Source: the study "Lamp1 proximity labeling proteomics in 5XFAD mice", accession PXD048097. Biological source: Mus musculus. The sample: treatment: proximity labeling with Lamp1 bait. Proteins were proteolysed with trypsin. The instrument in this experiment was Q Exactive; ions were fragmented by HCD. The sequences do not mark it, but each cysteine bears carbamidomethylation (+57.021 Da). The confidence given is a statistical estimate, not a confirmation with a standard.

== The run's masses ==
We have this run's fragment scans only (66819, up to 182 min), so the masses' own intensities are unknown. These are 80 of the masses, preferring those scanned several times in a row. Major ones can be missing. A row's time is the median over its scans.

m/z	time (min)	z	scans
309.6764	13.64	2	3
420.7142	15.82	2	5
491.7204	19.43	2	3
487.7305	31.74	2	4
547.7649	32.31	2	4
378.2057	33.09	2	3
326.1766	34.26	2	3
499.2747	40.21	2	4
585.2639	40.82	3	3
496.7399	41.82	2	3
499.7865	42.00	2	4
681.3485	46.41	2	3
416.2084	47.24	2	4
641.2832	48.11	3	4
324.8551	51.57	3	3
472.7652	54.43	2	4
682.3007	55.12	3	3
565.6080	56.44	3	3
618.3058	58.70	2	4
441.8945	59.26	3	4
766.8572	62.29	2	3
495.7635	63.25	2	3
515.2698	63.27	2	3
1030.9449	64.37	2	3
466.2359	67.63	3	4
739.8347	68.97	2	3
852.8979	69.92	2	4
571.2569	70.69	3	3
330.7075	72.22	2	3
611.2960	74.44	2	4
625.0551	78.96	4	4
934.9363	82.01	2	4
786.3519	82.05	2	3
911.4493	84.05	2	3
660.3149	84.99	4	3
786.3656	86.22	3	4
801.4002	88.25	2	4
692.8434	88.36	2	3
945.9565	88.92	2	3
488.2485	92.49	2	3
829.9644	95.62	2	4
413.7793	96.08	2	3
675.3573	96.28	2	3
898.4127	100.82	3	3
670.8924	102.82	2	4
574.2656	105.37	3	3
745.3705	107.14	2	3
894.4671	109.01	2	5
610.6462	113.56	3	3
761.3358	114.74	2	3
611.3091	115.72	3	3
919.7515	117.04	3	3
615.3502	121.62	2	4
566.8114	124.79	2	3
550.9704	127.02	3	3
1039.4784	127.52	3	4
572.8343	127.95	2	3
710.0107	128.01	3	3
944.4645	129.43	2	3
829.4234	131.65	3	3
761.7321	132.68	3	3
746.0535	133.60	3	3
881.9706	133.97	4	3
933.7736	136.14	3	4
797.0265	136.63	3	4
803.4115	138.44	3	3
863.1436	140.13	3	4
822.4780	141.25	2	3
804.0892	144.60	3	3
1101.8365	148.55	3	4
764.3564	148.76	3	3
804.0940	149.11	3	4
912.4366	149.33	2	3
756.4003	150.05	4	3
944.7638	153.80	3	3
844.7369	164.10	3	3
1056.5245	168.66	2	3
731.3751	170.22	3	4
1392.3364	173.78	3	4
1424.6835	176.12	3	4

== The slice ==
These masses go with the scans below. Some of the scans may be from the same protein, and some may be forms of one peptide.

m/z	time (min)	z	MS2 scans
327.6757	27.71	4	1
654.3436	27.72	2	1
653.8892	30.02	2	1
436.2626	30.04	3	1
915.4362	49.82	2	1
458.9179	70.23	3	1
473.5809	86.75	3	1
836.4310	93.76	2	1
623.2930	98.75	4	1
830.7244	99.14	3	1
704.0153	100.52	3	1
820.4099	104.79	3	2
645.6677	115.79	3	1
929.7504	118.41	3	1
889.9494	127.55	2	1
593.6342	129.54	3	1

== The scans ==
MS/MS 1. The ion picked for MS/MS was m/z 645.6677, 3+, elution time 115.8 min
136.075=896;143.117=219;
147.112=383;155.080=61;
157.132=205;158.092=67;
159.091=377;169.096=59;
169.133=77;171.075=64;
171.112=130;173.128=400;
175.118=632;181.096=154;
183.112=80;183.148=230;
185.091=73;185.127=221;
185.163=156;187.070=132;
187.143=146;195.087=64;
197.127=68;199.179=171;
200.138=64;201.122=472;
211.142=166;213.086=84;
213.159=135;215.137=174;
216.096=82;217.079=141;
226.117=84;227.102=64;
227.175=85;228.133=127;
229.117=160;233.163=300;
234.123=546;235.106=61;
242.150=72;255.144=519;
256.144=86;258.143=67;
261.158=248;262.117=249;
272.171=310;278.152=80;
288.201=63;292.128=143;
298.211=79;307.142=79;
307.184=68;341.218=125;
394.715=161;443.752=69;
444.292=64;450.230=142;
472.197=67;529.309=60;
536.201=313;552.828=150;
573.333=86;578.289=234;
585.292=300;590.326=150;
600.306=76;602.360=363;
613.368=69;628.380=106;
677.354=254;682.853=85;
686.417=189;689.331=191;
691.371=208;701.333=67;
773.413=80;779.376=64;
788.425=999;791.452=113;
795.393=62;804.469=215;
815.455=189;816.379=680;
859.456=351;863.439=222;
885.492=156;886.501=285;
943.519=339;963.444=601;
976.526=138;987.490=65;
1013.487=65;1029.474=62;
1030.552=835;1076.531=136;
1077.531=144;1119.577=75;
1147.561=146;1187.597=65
Potential peptides:
- RSQEVTDFLAPLQTSSR	secure
From: Protein piccolo (Pclo, Q9QYX7)
Explained peaks:
175.118	y1 +R
450.230	y4 +TSS
578.289	y5 +Q
691.371	y6 +L
788.425	y7 +P
394.715	y7++
859.456	y8 +A
600.306	b5
816.379	b7 +TD
963.444	b8 +F
1076.531	b9 +L
1147.561	b10 +A
158.092	y1-NH3
1119.577	a10
1077.531	b9 iso1

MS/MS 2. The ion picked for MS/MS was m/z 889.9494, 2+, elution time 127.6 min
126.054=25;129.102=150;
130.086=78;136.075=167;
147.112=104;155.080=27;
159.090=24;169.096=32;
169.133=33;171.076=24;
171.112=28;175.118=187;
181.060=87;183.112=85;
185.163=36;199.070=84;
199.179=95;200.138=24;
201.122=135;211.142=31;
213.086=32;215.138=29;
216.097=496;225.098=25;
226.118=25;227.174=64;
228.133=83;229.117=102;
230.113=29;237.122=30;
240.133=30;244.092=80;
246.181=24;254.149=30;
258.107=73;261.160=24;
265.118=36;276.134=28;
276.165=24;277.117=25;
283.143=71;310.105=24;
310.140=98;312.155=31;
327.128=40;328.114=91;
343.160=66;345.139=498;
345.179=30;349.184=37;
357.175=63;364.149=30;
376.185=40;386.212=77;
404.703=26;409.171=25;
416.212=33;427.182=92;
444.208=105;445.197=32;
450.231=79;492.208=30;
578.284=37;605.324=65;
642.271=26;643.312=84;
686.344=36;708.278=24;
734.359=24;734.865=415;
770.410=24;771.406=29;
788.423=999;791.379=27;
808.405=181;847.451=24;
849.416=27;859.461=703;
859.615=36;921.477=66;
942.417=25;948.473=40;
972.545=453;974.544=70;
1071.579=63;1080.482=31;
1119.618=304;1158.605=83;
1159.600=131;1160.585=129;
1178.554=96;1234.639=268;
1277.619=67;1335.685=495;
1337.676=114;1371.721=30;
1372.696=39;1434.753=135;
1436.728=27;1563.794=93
Relative to scan 1, this peptide measures about 156.10 Da lighter. Shared peaks include scan 1's y1, y4, y5, y7 and y8. Shifted by that mass: that scan's b5 to 444.208 (b4 here).
Potential peptides:
- SQEVTDFLAPLQTSSR	secure
From: Protein piccolo (Pclo, Q9QYX7)
Explained peaks:
175.118	y1 +R
349.184	y3 +SS
450.231	y4 +T
578.284	y5 +Q
788.423	y7 +PL
859.461	y8 +A
972.545	y9 +L
1119.618	y10 +F
1234.639	y11 +D
1335.685	y12 +T
1434.753	y13 +V
1563.794	y14 +E
216.097	b2 +SQ
345.139	b3 +E
444.208	b4 +V
770.410	y7-H2O
199.070	b2-NH3
327.128	b3-H2O
328.114	b3-NH3
427.182	b4-NH3
642.271	b6-H2O
416.212	a4
169.096	internal AP
183.112	internal VT-H2O
201.122	internal VT
211.142	internal PL
229.117	internal EV
230.113	internal QT
258.107	internal QE
261.160	internal FL
357.175	internal QEV
364.149	internal TDF
376.185	internal DFL

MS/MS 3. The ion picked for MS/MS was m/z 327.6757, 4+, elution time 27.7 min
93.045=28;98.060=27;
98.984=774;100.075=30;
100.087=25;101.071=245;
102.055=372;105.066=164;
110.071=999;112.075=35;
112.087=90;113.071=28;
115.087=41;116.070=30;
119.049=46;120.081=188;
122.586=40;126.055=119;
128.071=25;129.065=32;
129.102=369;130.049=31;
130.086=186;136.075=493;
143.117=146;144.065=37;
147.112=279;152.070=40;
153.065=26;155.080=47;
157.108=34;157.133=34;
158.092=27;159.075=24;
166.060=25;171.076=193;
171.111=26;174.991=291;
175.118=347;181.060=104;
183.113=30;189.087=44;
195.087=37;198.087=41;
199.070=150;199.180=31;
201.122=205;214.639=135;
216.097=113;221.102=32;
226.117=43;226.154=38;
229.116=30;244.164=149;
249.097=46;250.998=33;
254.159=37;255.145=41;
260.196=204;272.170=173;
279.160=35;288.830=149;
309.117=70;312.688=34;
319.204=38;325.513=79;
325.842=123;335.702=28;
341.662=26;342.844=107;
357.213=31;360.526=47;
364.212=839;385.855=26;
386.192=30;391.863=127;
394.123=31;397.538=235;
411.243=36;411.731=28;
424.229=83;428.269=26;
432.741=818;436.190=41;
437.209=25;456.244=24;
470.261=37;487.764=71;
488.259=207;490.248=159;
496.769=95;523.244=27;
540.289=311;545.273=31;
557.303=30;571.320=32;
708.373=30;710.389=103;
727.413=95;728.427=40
Potential peptides:
- VESQHGIERPR	secure
From: Protein piccolo (Pclo, Q9QYX7)
Explained peaks:
175.118	y1 +R
272.170	y2 +P
428.269	y3 +R
214.639	y3++
279.160	y4++ +E
335.702	y5++ +I
727.413	y6 +G
364.212	y6++
432.741	y7++ +H
288.830	y7+++
496.769	y8++ +Q
540.289	y9++ +S
360.526	y9+++
229.116	b2 +VE
157.108	y1-H2O
158.092	y1-NH3
254.159	y2-H2O
255.145	y2-NH3
411.243	y3-NH3
710.389	y6-NH3
424.229	y7-NH3++
487.764	y8-H2O++
488.259	y8-NH3++
201.122	a2
143.117	internal GI-CO
171.111	internal GI
195.087	internal HG
198.087	internal SQ-H2O
216.097	internal SQ
437.209	internal HGIE
101.071	Imm-Q
102.055	Imm-E
110.071	Imm-H
112.087	Imm-R-NH3

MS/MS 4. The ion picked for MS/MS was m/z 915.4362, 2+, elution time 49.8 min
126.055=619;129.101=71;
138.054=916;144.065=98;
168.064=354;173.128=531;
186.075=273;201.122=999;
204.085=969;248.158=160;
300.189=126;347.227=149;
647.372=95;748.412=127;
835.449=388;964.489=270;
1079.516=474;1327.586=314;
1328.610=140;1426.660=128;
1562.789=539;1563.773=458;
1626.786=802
Potential peptides:
- TVVTM(ox)DESTSNVVTK, carrying O-linked sugar of composition HexNAc1 (+203.079 Da) at an undetermined site	probable
From: Protein piccolo (Pclo, Q9QYX7)
Explained peaks:
248.158	y2 +TK
347.227	y3 +V
647.372	y6 +SNV
748.412	y7 +T
835.449	y8 +S
964.489	y9 +E
1079.516	y10 +D
1327.586	y12 +TM(ox)
1426.660	y13 +V
201.122	b2 +TV
300.189	b3 +V
129.101	y1-H2O
173.128	a2
138.054	HexNAc fragment oxonium
144.065	HexNAc fragment oxonium
168.064	HexNAc-2H2O oxonium
186.075	HexNAc-H2O oxonium
204.085	HexNAc oxonium
1626.786	Y0

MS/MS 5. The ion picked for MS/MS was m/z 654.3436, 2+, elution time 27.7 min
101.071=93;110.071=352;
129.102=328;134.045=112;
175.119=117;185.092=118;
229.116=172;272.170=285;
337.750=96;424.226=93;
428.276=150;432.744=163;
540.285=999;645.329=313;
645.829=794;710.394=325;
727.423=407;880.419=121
The same neutral mass as scan 3, in a different charge state and at about the same time. The peaks in common include that scan's b2, y1, y2, y3, y6, y7++ and y9++.
Potential peptides:
- VESQHGIERPR	secure
From: Protein piccolo (Pclo, Q9QYX7)
Explained peaks:
175.119	y1 +R
272.170	y2 +P
428.276	y3 +R
727.423	y6 +GIE
432.744	y7++ +H
540.285	y9++ +SQ
229.116	b2 +VE
880.419	b8
710.394	y6-NH3
424.226	y7-NH3++
645.329	p-H2O++
645.829	p-NH3++
101.071	Imm-Q
110.071	Imm-H

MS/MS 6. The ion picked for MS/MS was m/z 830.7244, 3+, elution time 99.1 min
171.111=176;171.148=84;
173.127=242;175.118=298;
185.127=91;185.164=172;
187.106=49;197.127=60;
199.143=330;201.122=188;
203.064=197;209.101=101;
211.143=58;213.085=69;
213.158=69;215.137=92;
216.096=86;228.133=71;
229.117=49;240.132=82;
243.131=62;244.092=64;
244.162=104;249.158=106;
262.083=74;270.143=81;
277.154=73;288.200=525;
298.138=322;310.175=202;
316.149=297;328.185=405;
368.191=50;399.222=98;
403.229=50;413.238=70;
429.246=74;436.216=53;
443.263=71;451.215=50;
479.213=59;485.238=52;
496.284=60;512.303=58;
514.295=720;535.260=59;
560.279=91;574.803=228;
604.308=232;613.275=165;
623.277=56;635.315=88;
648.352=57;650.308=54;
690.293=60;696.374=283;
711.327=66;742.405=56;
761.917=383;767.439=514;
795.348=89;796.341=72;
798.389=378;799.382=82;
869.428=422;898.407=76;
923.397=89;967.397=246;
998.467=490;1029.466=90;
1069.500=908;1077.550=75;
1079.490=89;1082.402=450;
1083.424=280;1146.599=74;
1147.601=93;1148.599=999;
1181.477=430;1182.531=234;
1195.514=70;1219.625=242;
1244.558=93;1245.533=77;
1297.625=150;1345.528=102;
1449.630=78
Potential peptides:
- GIGGM(ox)KPSM(ox)SDTNLAEAGHFFYK	probable
From: Protein piccolo (Pclo, Q9QYX7)
Explained peaks:
310.175	y2 +YK
604.308	y4 +FF
798.389	y6 +GH
869.428	y7 +A
998.467	y8 +E
1069.500	y9 +A
535.260	y9++
171.111	b2 +GI
228.133	b3 +G
560.279	b6 +GM(ox)K
711.327	b14++
368.191	b5-CH4SO
496.284	b6-CH4SO
1029.466	b11-CH4SO
1244.558	b13-CH4SO
262.083	internal GGM(ox)

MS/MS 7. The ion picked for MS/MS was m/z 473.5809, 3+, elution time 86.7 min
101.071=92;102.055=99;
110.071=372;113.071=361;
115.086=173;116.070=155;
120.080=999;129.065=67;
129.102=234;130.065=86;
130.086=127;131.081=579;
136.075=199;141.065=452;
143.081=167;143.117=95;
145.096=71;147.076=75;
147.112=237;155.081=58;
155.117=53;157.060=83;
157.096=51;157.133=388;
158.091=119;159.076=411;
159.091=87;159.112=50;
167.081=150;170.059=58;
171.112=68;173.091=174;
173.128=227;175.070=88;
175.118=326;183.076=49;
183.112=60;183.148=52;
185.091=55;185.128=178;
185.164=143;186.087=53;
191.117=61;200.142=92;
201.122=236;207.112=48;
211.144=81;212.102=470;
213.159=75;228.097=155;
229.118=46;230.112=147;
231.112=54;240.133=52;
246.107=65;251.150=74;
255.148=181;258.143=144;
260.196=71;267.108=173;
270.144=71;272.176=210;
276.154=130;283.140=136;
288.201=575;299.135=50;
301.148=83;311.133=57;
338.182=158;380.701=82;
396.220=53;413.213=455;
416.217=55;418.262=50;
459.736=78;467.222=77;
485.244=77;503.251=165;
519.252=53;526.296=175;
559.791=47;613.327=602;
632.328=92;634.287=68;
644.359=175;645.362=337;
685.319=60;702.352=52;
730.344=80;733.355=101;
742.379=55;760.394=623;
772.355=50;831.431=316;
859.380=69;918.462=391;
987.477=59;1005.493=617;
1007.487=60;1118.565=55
Potential peptides:
- GTAALSSAFSLHEK	secure
From: Protein piccolo (Pclo, Q9QYX7)
Explained peaks:
147.112	y1 +K
276.154	y2 +E
413.213	y3 +H
207.112	y3++
526.296	y4 +L
613.327	y5 +S
760.394	y6 +F
380.701	y6++
831.431	y7 +A
416.217	y7++
918.462	y8 +S
459.736	y8++
1005.493	y9 +S
503.251	y9++
559.791	y10++ +L
159.076	b2 +GT
230.112	b3 +A
301.148	b4 +A
129.102	y1-H2O
130.086	y1-NH3
258.143	y2-H2O
742.379	y6-H2O
987.477	y9-H2O
141.065	b2-H2O
212.102	b3-H2O
283.140	b4-H2O
396.220	b5-H2O
131.081	a2
115.086	internal AA-CO
143.081	internal AA
145.096	internal TA-CO
147.076	internal SS-CO
155.081	internal TA-H2O
157.060	internal SS-H2O
157.133	internal AL-CO
173.091	internal TA
173.128	internal LS-CO
175.070	internal SS
183.112	internal LS-H2O
185.128	internal AL
201.122	internal LS
228.097	internal SSA-H2O
246.107	internal SSA
251.150	internal LH
267.108	internal HE
338.182	internal SLH
467.222	internal SLHE
485.244	internal FSLH
102.055	Imm-E
110.071	Imm-H
120.080	Imm-F

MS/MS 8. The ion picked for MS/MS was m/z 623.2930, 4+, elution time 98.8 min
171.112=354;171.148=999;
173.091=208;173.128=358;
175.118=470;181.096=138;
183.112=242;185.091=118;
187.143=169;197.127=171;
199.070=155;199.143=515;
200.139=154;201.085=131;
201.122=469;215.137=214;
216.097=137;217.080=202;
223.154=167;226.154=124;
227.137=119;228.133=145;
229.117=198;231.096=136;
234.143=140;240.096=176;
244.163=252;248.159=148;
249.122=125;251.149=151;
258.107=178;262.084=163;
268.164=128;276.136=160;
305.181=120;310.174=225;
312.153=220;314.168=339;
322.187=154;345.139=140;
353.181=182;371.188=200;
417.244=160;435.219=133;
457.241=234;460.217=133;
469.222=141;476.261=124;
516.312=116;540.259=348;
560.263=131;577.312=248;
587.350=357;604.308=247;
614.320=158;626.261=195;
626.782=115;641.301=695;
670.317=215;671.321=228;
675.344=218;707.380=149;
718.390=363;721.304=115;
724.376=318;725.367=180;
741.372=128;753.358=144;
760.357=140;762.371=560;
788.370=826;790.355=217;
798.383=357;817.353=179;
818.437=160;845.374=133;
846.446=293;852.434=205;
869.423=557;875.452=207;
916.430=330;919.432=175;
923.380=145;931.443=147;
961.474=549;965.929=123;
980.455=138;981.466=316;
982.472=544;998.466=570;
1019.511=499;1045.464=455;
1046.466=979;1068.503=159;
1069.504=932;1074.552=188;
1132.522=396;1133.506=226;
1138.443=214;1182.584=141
Same neutral mass as scan 6, in a different charge state and at about the same time. Shared peaks include scan 6's b2, b3, y2, y4, y6, y7, y8 and y9.
Potential peptides:
- GIGGM(ox)KPSM(ox)SDTNLAEAGHFFYK	secure
From: Protein piccolo (Pclo, Q9QYX7)
Explained peaks:
310.174	y2 +YK
457.241	y3 +F
604.308	y4 +F
741.372	y5 +H
371.188	y5++
798.383	y6 +G
869.423	y7 +A
435.219	y7++
998.466	y8 +E
1069.504	y9 +A
1182.584	y10 +L
965.929	y17++
171.112	b2 +GI
228.133	b3 +G
980.455	y8-H2O
200.139	a3

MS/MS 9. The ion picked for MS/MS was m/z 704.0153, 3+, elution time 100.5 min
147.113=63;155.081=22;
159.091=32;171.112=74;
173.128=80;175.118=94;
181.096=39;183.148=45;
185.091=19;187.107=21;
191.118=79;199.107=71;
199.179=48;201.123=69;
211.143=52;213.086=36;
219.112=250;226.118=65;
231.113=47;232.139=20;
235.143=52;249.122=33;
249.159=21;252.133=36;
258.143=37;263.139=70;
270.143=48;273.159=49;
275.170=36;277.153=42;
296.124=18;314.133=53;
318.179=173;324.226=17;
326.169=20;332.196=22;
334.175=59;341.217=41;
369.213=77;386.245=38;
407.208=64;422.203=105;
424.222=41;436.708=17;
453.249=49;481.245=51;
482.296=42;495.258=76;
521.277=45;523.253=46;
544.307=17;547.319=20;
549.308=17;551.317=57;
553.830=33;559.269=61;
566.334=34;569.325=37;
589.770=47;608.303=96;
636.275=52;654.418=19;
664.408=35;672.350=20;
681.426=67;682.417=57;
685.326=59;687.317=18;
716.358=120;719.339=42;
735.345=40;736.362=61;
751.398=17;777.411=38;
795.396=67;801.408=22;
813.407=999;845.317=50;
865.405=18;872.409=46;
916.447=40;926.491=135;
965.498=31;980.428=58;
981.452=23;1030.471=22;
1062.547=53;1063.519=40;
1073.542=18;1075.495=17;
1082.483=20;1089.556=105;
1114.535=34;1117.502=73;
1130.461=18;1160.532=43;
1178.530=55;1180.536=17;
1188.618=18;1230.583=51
Potential peptides:
- LPTAVSLYSPTDEQSVM(ox)QK	secure
From: Protein piccolo (Pclo, Q9QYX7)
Explained peaks:
147.113	y1 +K
275.170	y2 +Q
422.203	y3 +M(ox)
521.277	y4 +V
608.303	y5 +S
736.362	y6 +Q
865.405	y7 +E
980.428	y8 +D
1178.530	y10 +PT
589.770	y10++
211.143	b2 +LP
482.296	b5 +TAV
569.325	b6 +S
682.417	b7 +L
258.143	y2-NH3
544.307	y5-CH4SO
719.339	y6-NH3
801.408	y7-CH4SO
1114.535	y10-CH4SO
1160.532	y10-H2O
551.317	b6-H2O
664.408	b7-H2O
183.148	a2
654.418	a7
Another precursor seems to contribute: SLDKDPLLLSGTHVMEGSGR, charge 3, m/z 704.69; its peaks: y1 175.118, b2 201.123, y2 232.139, b5 559.269, y6 636.275, y7 735.345, y10 1030.471, y11 1117.502, y12 1230.583

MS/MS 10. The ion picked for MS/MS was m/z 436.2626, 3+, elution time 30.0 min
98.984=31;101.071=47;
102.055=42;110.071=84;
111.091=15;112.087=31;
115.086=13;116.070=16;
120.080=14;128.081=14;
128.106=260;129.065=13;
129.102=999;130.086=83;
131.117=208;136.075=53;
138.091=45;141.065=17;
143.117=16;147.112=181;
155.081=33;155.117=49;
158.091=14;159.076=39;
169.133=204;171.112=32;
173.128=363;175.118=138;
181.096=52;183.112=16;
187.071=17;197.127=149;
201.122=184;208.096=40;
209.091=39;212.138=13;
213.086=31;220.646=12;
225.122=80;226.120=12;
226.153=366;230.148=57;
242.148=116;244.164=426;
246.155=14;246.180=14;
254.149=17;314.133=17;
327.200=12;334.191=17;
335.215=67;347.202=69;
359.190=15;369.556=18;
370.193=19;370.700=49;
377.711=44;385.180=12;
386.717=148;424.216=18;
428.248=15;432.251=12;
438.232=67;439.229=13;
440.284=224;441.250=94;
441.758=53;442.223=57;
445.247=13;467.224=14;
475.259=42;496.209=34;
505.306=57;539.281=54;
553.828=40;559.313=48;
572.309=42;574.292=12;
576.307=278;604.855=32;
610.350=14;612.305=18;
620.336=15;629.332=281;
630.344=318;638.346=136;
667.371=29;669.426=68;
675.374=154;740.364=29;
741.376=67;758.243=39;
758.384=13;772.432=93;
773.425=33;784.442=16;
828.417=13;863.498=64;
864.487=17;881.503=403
Potential peptides:
- VTPKPDTKPVPK	secure
From: Protein piccolo (Pclo, Q9QYX7)
Explained peaks:
147.112	y1 +K
244.164	y2 +P
440.284	y4 +PV
220.646	y4++
669.426	y6 +TK
335.215	y6++
881.503	y8 +PD
505.306	y9++ +K
553.828	y10++ +P
369.556	y10+++
201.122	b2 +VT
638.346	b6
129.102	y1-H2O
130.086	y1-NH3
226.153	y2-H2O
863.498	y8-H2O
432.251	y8-H2O++
183.112	b2-H2O
620.336	b6-H2O
173.128	a2
610.350	a6
314.133	internal PDT
327.200	internal TPK
438.232	internal PKPD
442.223	internal KPDT
539.281	internal PKPDT
667.371	internal PKPDTK

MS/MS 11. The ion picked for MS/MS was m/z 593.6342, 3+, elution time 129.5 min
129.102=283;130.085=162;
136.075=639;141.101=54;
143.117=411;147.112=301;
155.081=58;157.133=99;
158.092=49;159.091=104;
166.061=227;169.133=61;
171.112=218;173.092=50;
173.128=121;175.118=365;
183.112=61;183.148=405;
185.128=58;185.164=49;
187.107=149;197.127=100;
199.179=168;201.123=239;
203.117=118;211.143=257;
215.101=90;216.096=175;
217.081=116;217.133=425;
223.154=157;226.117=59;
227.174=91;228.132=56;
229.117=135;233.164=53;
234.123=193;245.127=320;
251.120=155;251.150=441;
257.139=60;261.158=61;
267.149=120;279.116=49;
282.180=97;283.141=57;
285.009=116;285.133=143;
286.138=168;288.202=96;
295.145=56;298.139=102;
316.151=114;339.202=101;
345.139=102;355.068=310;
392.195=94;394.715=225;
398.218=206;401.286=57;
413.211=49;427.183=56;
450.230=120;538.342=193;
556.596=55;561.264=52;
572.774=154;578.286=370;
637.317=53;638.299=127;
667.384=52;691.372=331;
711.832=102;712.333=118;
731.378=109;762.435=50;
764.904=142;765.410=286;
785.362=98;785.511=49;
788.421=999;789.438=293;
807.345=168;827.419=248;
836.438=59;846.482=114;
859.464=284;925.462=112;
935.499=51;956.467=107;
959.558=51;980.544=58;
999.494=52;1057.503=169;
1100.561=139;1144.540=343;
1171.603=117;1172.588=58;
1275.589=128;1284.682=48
Same neutral mass as scan 2, in a different charge state, but 2 min later. The peaks in common include that scan's b2, b3, y1, y4, y5, y7 and y8.
Potential peptides:
- SQEVTDFLAPLQTSSR	secure
From: Protein piccolo (Pclo, Q9QYX7)
Explained peaks:
175.118	y1 +R
450.230	y4 +TSS
578.286	y5 +Q
691.372	y6 +L
788.421	y7 +P
394.715	y7++
859.464	y8 +A
216.096	b2 +SQ
345.139	b3 +E
807.345	b7
158.092	y1-NH3
245.127	y2-NH3
561.264	y5-NH3
427.183	b4-NH3
282.180	internal LAP
298.139	internal VTD-H2O
316.151	internal VTD
339.202	internal PLQ

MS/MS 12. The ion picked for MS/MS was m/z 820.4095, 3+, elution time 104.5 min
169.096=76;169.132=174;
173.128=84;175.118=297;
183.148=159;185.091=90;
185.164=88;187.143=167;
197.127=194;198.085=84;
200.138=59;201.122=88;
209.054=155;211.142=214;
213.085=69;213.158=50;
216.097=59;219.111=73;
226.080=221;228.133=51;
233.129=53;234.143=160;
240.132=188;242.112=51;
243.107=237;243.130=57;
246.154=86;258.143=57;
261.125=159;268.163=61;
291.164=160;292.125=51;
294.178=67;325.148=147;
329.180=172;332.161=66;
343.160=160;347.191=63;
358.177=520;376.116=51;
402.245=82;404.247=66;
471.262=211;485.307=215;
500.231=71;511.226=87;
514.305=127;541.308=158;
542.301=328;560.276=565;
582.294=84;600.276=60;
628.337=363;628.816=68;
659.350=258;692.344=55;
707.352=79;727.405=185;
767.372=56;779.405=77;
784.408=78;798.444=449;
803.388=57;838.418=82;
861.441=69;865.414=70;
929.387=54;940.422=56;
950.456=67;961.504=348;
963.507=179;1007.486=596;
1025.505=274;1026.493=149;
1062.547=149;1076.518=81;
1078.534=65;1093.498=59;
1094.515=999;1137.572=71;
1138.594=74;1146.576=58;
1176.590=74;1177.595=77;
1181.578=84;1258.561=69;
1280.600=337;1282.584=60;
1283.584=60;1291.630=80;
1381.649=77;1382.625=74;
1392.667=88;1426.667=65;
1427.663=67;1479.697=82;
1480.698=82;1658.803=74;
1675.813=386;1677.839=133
Potential peptides:
- NQPLM(ox)IAPVSTDNTYAVSHLGSK	secure
From: Protein piccolo (Pclo, Q9QYX7)
Explained peaks:
234.143	y2 +SK
291.164	y3 +G
404.247	y4 +L
541.308	y5 +H
628.337	y6 +S
727.405	y7 +V
798.444	y8 +A
961.504	y9 +Y
1062.547	y10 +T
1176.590	y11 +N
1291.630	y12 +D
1392.667	y13 +T
1479.697	y14 +S
1675.813	y16 +PV
838.418	y16++
707.352	y20+++
243.107	b2 +NQ
600.276	b5 +PLM(ox)
1658.803	y16-NH3
865.414	y17-NH3++
226.080	b2-NH3
767.372	b7-NH3
1480.698	b14-H2O
1076.518	b20-NH3++
240.132	internal AVS-H2O
258.143	internal AVS
268.163	internal APV
332.161	internal M(ox)IA
358.177	internal PLM(ox)
471.262	internal PLM(ox)I
500.231	internal PVSTD
542.301	internal PLM(ox)IA
1177.595	y11 iso1

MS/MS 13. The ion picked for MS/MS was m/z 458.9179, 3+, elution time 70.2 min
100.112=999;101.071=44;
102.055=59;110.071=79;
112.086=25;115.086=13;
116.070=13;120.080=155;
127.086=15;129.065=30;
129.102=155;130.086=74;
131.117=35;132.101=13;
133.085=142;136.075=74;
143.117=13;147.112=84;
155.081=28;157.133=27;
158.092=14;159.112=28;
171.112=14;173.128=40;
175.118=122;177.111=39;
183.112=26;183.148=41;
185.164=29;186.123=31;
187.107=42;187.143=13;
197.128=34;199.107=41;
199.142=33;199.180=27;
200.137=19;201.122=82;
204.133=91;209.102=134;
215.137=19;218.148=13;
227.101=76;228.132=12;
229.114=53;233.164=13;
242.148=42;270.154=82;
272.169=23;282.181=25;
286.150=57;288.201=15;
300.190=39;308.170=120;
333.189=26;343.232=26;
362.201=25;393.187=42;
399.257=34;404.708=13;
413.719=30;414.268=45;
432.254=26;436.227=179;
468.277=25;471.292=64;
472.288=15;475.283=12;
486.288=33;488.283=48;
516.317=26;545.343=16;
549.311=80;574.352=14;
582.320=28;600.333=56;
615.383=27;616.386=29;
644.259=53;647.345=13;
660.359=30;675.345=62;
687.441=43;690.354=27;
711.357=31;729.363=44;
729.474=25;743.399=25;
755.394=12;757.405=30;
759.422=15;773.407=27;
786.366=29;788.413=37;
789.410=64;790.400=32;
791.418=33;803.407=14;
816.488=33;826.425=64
Potential peptides:
- AHVQIPEEGPIGK	secure
From: Protein piccolo (Pclo, Q9QYX7)
Explained peaks:
147.112	y1 +K
204.133	y2 +G
159.112	y3++ +I
414.268	y4 +P
471.292	y5 +G
600.333	y6 +E
826.425	y8 +PE
413.719	y8++
209.102	b2 +AH
308.170	b3 +V
436.227	b4 +Q
549.311	b5 +I
129.102	y1-H2O
130.086	y1-NH3
186.123	y2-H2O
187.107	y2-NH3
300.190	y3-NH3
582.320	y6-H2O
711.357	y7-H2O
404.708	y8-H2O++
101.071	Imm-Q
102.055	Imm-E
110.071	Imm-H

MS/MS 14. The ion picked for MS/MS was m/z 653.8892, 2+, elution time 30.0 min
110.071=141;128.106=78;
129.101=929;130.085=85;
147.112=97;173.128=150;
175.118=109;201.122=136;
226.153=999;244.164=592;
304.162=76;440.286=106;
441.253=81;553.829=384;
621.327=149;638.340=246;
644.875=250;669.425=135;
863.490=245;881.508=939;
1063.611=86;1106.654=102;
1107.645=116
The same neutral mass as scan 10, in a different charge state and at about the same time. Shared peaks include that scan's b2, b6, y1, y2, y4, y6, y8 and y10++.
Potential peptides:
- VTPKPDTKPVPK	secure
From: Protein piccolo (Pclo, Q9QYX7)
Explained peaks:
147.112	y1 +K
244.164	y2 +P
440.286	y4 +PV
669.425	y6 +TK
881.508	y8 +PD
441.253	y8++
1106.654	y10 +PK
553.829	y10++
201.122	b2 +VT
638.340	b6
1063.611	b10
129.101	y1-H2O
130.085	y1-NH3
226.153	y2-H2O
863.490	y8-H2O
621.327	b6-NH3
173.128	a2
644.875	p-H2O++

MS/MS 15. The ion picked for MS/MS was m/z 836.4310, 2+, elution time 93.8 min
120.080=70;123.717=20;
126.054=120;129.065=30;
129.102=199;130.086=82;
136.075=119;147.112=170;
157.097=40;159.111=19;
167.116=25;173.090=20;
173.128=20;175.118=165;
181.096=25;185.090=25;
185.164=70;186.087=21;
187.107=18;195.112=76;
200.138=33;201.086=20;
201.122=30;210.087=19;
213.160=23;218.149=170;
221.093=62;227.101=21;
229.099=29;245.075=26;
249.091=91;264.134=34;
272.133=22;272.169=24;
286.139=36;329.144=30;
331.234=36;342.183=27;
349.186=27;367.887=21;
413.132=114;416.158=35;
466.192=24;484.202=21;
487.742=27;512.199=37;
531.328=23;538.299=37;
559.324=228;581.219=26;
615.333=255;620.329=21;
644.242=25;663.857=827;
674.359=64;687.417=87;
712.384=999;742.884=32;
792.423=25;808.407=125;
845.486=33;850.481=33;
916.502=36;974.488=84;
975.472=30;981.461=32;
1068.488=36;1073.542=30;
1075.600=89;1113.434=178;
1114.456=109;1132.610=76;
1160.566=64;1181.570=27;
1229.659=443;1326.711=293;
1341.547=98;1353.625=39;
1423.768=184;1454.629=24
Potential peptides:
- M(ox)TPPPGPQYGVGSVLR	secure
From: Protein piccolo (Pclo, Q9QYX7)
Explained peaks:
175.118	y1 +R
531.328	y5
687.417	y7 +GV
850.481	y8 +Y
1075.600	y10 +PQ
538.299	y10++
1132.610	y11 +G
1229.659	y12 +P
615.333	y12++
1326.711	y13 +P
663.857	y13++
1423.768	y14 +P
712.384	y14++
249.091	b2 +M(ox)T
185.090	b2-CH4SO
221.093	a2
129.102	internal GV-CO
157.097	internal GV
159.111	internal SV-CO
167.116	internal PP-CO
185.164	internal VL-CO
187.107	internal SV
195.112	internal PP
213.160	internal VL
349.186	internal PPPG
136.075	Imm-Y

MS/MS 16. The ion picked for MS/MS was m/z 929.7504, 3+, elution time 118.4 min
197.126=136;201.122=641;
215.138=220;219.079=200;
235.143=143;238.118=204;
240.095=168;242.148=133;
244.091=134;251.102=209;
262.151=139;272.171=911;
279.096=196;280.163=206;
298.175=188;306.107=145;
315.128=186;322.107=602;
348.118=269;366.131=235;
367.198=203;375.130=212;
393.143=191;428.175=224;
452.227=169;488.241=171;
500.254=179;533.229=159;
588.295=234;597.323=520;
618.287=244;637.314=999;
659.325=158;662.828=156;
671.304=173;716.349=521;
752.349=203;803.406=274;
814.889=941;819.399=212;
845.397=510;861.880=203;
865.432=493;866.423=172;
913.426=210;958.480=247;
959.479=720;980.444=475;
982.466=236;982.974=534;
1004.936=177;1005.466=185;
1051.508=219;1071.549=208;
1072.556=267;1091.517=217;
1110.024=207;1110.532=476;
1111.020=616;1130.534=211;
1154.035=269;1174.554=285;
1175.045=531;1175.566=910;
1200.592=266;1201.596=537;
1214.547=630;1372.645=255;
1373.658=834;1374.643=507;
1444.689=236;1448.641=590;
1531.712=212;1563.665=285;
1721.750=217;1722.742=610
Potential peptides:
- SSM(ox)ASSPISSISADSFYADIDHHTSR isolated at M+2	secure
From: Protein piccolo (Pclo, Q9QYX7)
Explained peaks:
262.151	y2 +SR
500.254	y4 +HT
637.314	y5 +H
752.349	y6 +D
865.432	y7 +I
980.444	y8 +D
1051.508	y9 +A
1214.547	y10 +Y
1448.641	y12 +SF
1563.665	y13 +D
1721.750	y15 +SA
1004.936	y18++ +SSI
1110.024	y20++ +PI
322.107	b3 +SSM(ox)
393.143	b4 +A
375.130	b4-H2O
280.163	internal SPI-H2O
298.175	internal SPI
1110.532	y20++ iso1
1722.742	y15 iso1

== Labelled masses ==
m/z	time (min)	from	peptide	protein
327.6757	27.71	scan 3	VESQHGIERPR	Pclo
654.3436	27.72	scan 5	VESQHGIERPR	Pclo
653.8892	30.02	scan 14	VTPKPDTKPVPK	Pclo
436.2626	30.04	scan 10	VTPKPDTKPVPK	Pclo
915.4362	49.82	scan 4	TVVTM(ox)DESTSNVVTK with O-linked sugar of composition HexNAc1 (+203.079 Da); the site is not settled	Pclo
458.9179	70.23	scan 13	AHVQIPEEGPIGK	Pclo
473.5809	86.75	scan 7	GTAALSSAFSLHEK	Pclo
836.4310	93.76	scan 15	M(ox)TPPPGPQYGVGSVLR	Pclo
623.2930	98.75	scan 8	GIGGM(ox)KPSM(ox)SDTNLAEAGHFFYK	Pclo
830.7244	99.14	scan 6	GIGGM(ox)KPSM(ox)SDTNLAEAGHFFYK	Pclo
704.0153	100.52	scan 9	LPTAVSLYSPTDEQSVM(ox)QK	Pclo
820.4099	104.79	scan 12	NQPLM(ox)IAPVSTDNTYAVSHLGSK	Pclo
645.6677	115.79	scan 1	RSQEVTDFLAPLQTSSR	Pclo
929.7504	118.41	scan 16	SSM(ox)ASSPISSISADSFYADIDHHTSR isolated at M+2	Pclo
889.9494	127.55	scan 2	SQEVTDFLAPLQTSSR	Pclo
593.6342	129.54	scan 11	SQEVTDFLAPLQTSSR	Pclo

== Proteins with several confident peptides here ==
- Scans 1, 2, 3, 4, 5, 6, 7, 8, 9, 10, 11, 12, 13, 14, 15 and 16: 12 peptides of Protein piccolo (Pclo, Q9QYX7). These scans cover residues 800-811, 1204-1216, 1821-1839, 2836-2850, 2915-2937, 2997-3012, 3775-3785, 3911-3933, 3947-3972, 3986-3999 and 4015-4031 of its 5068 residues.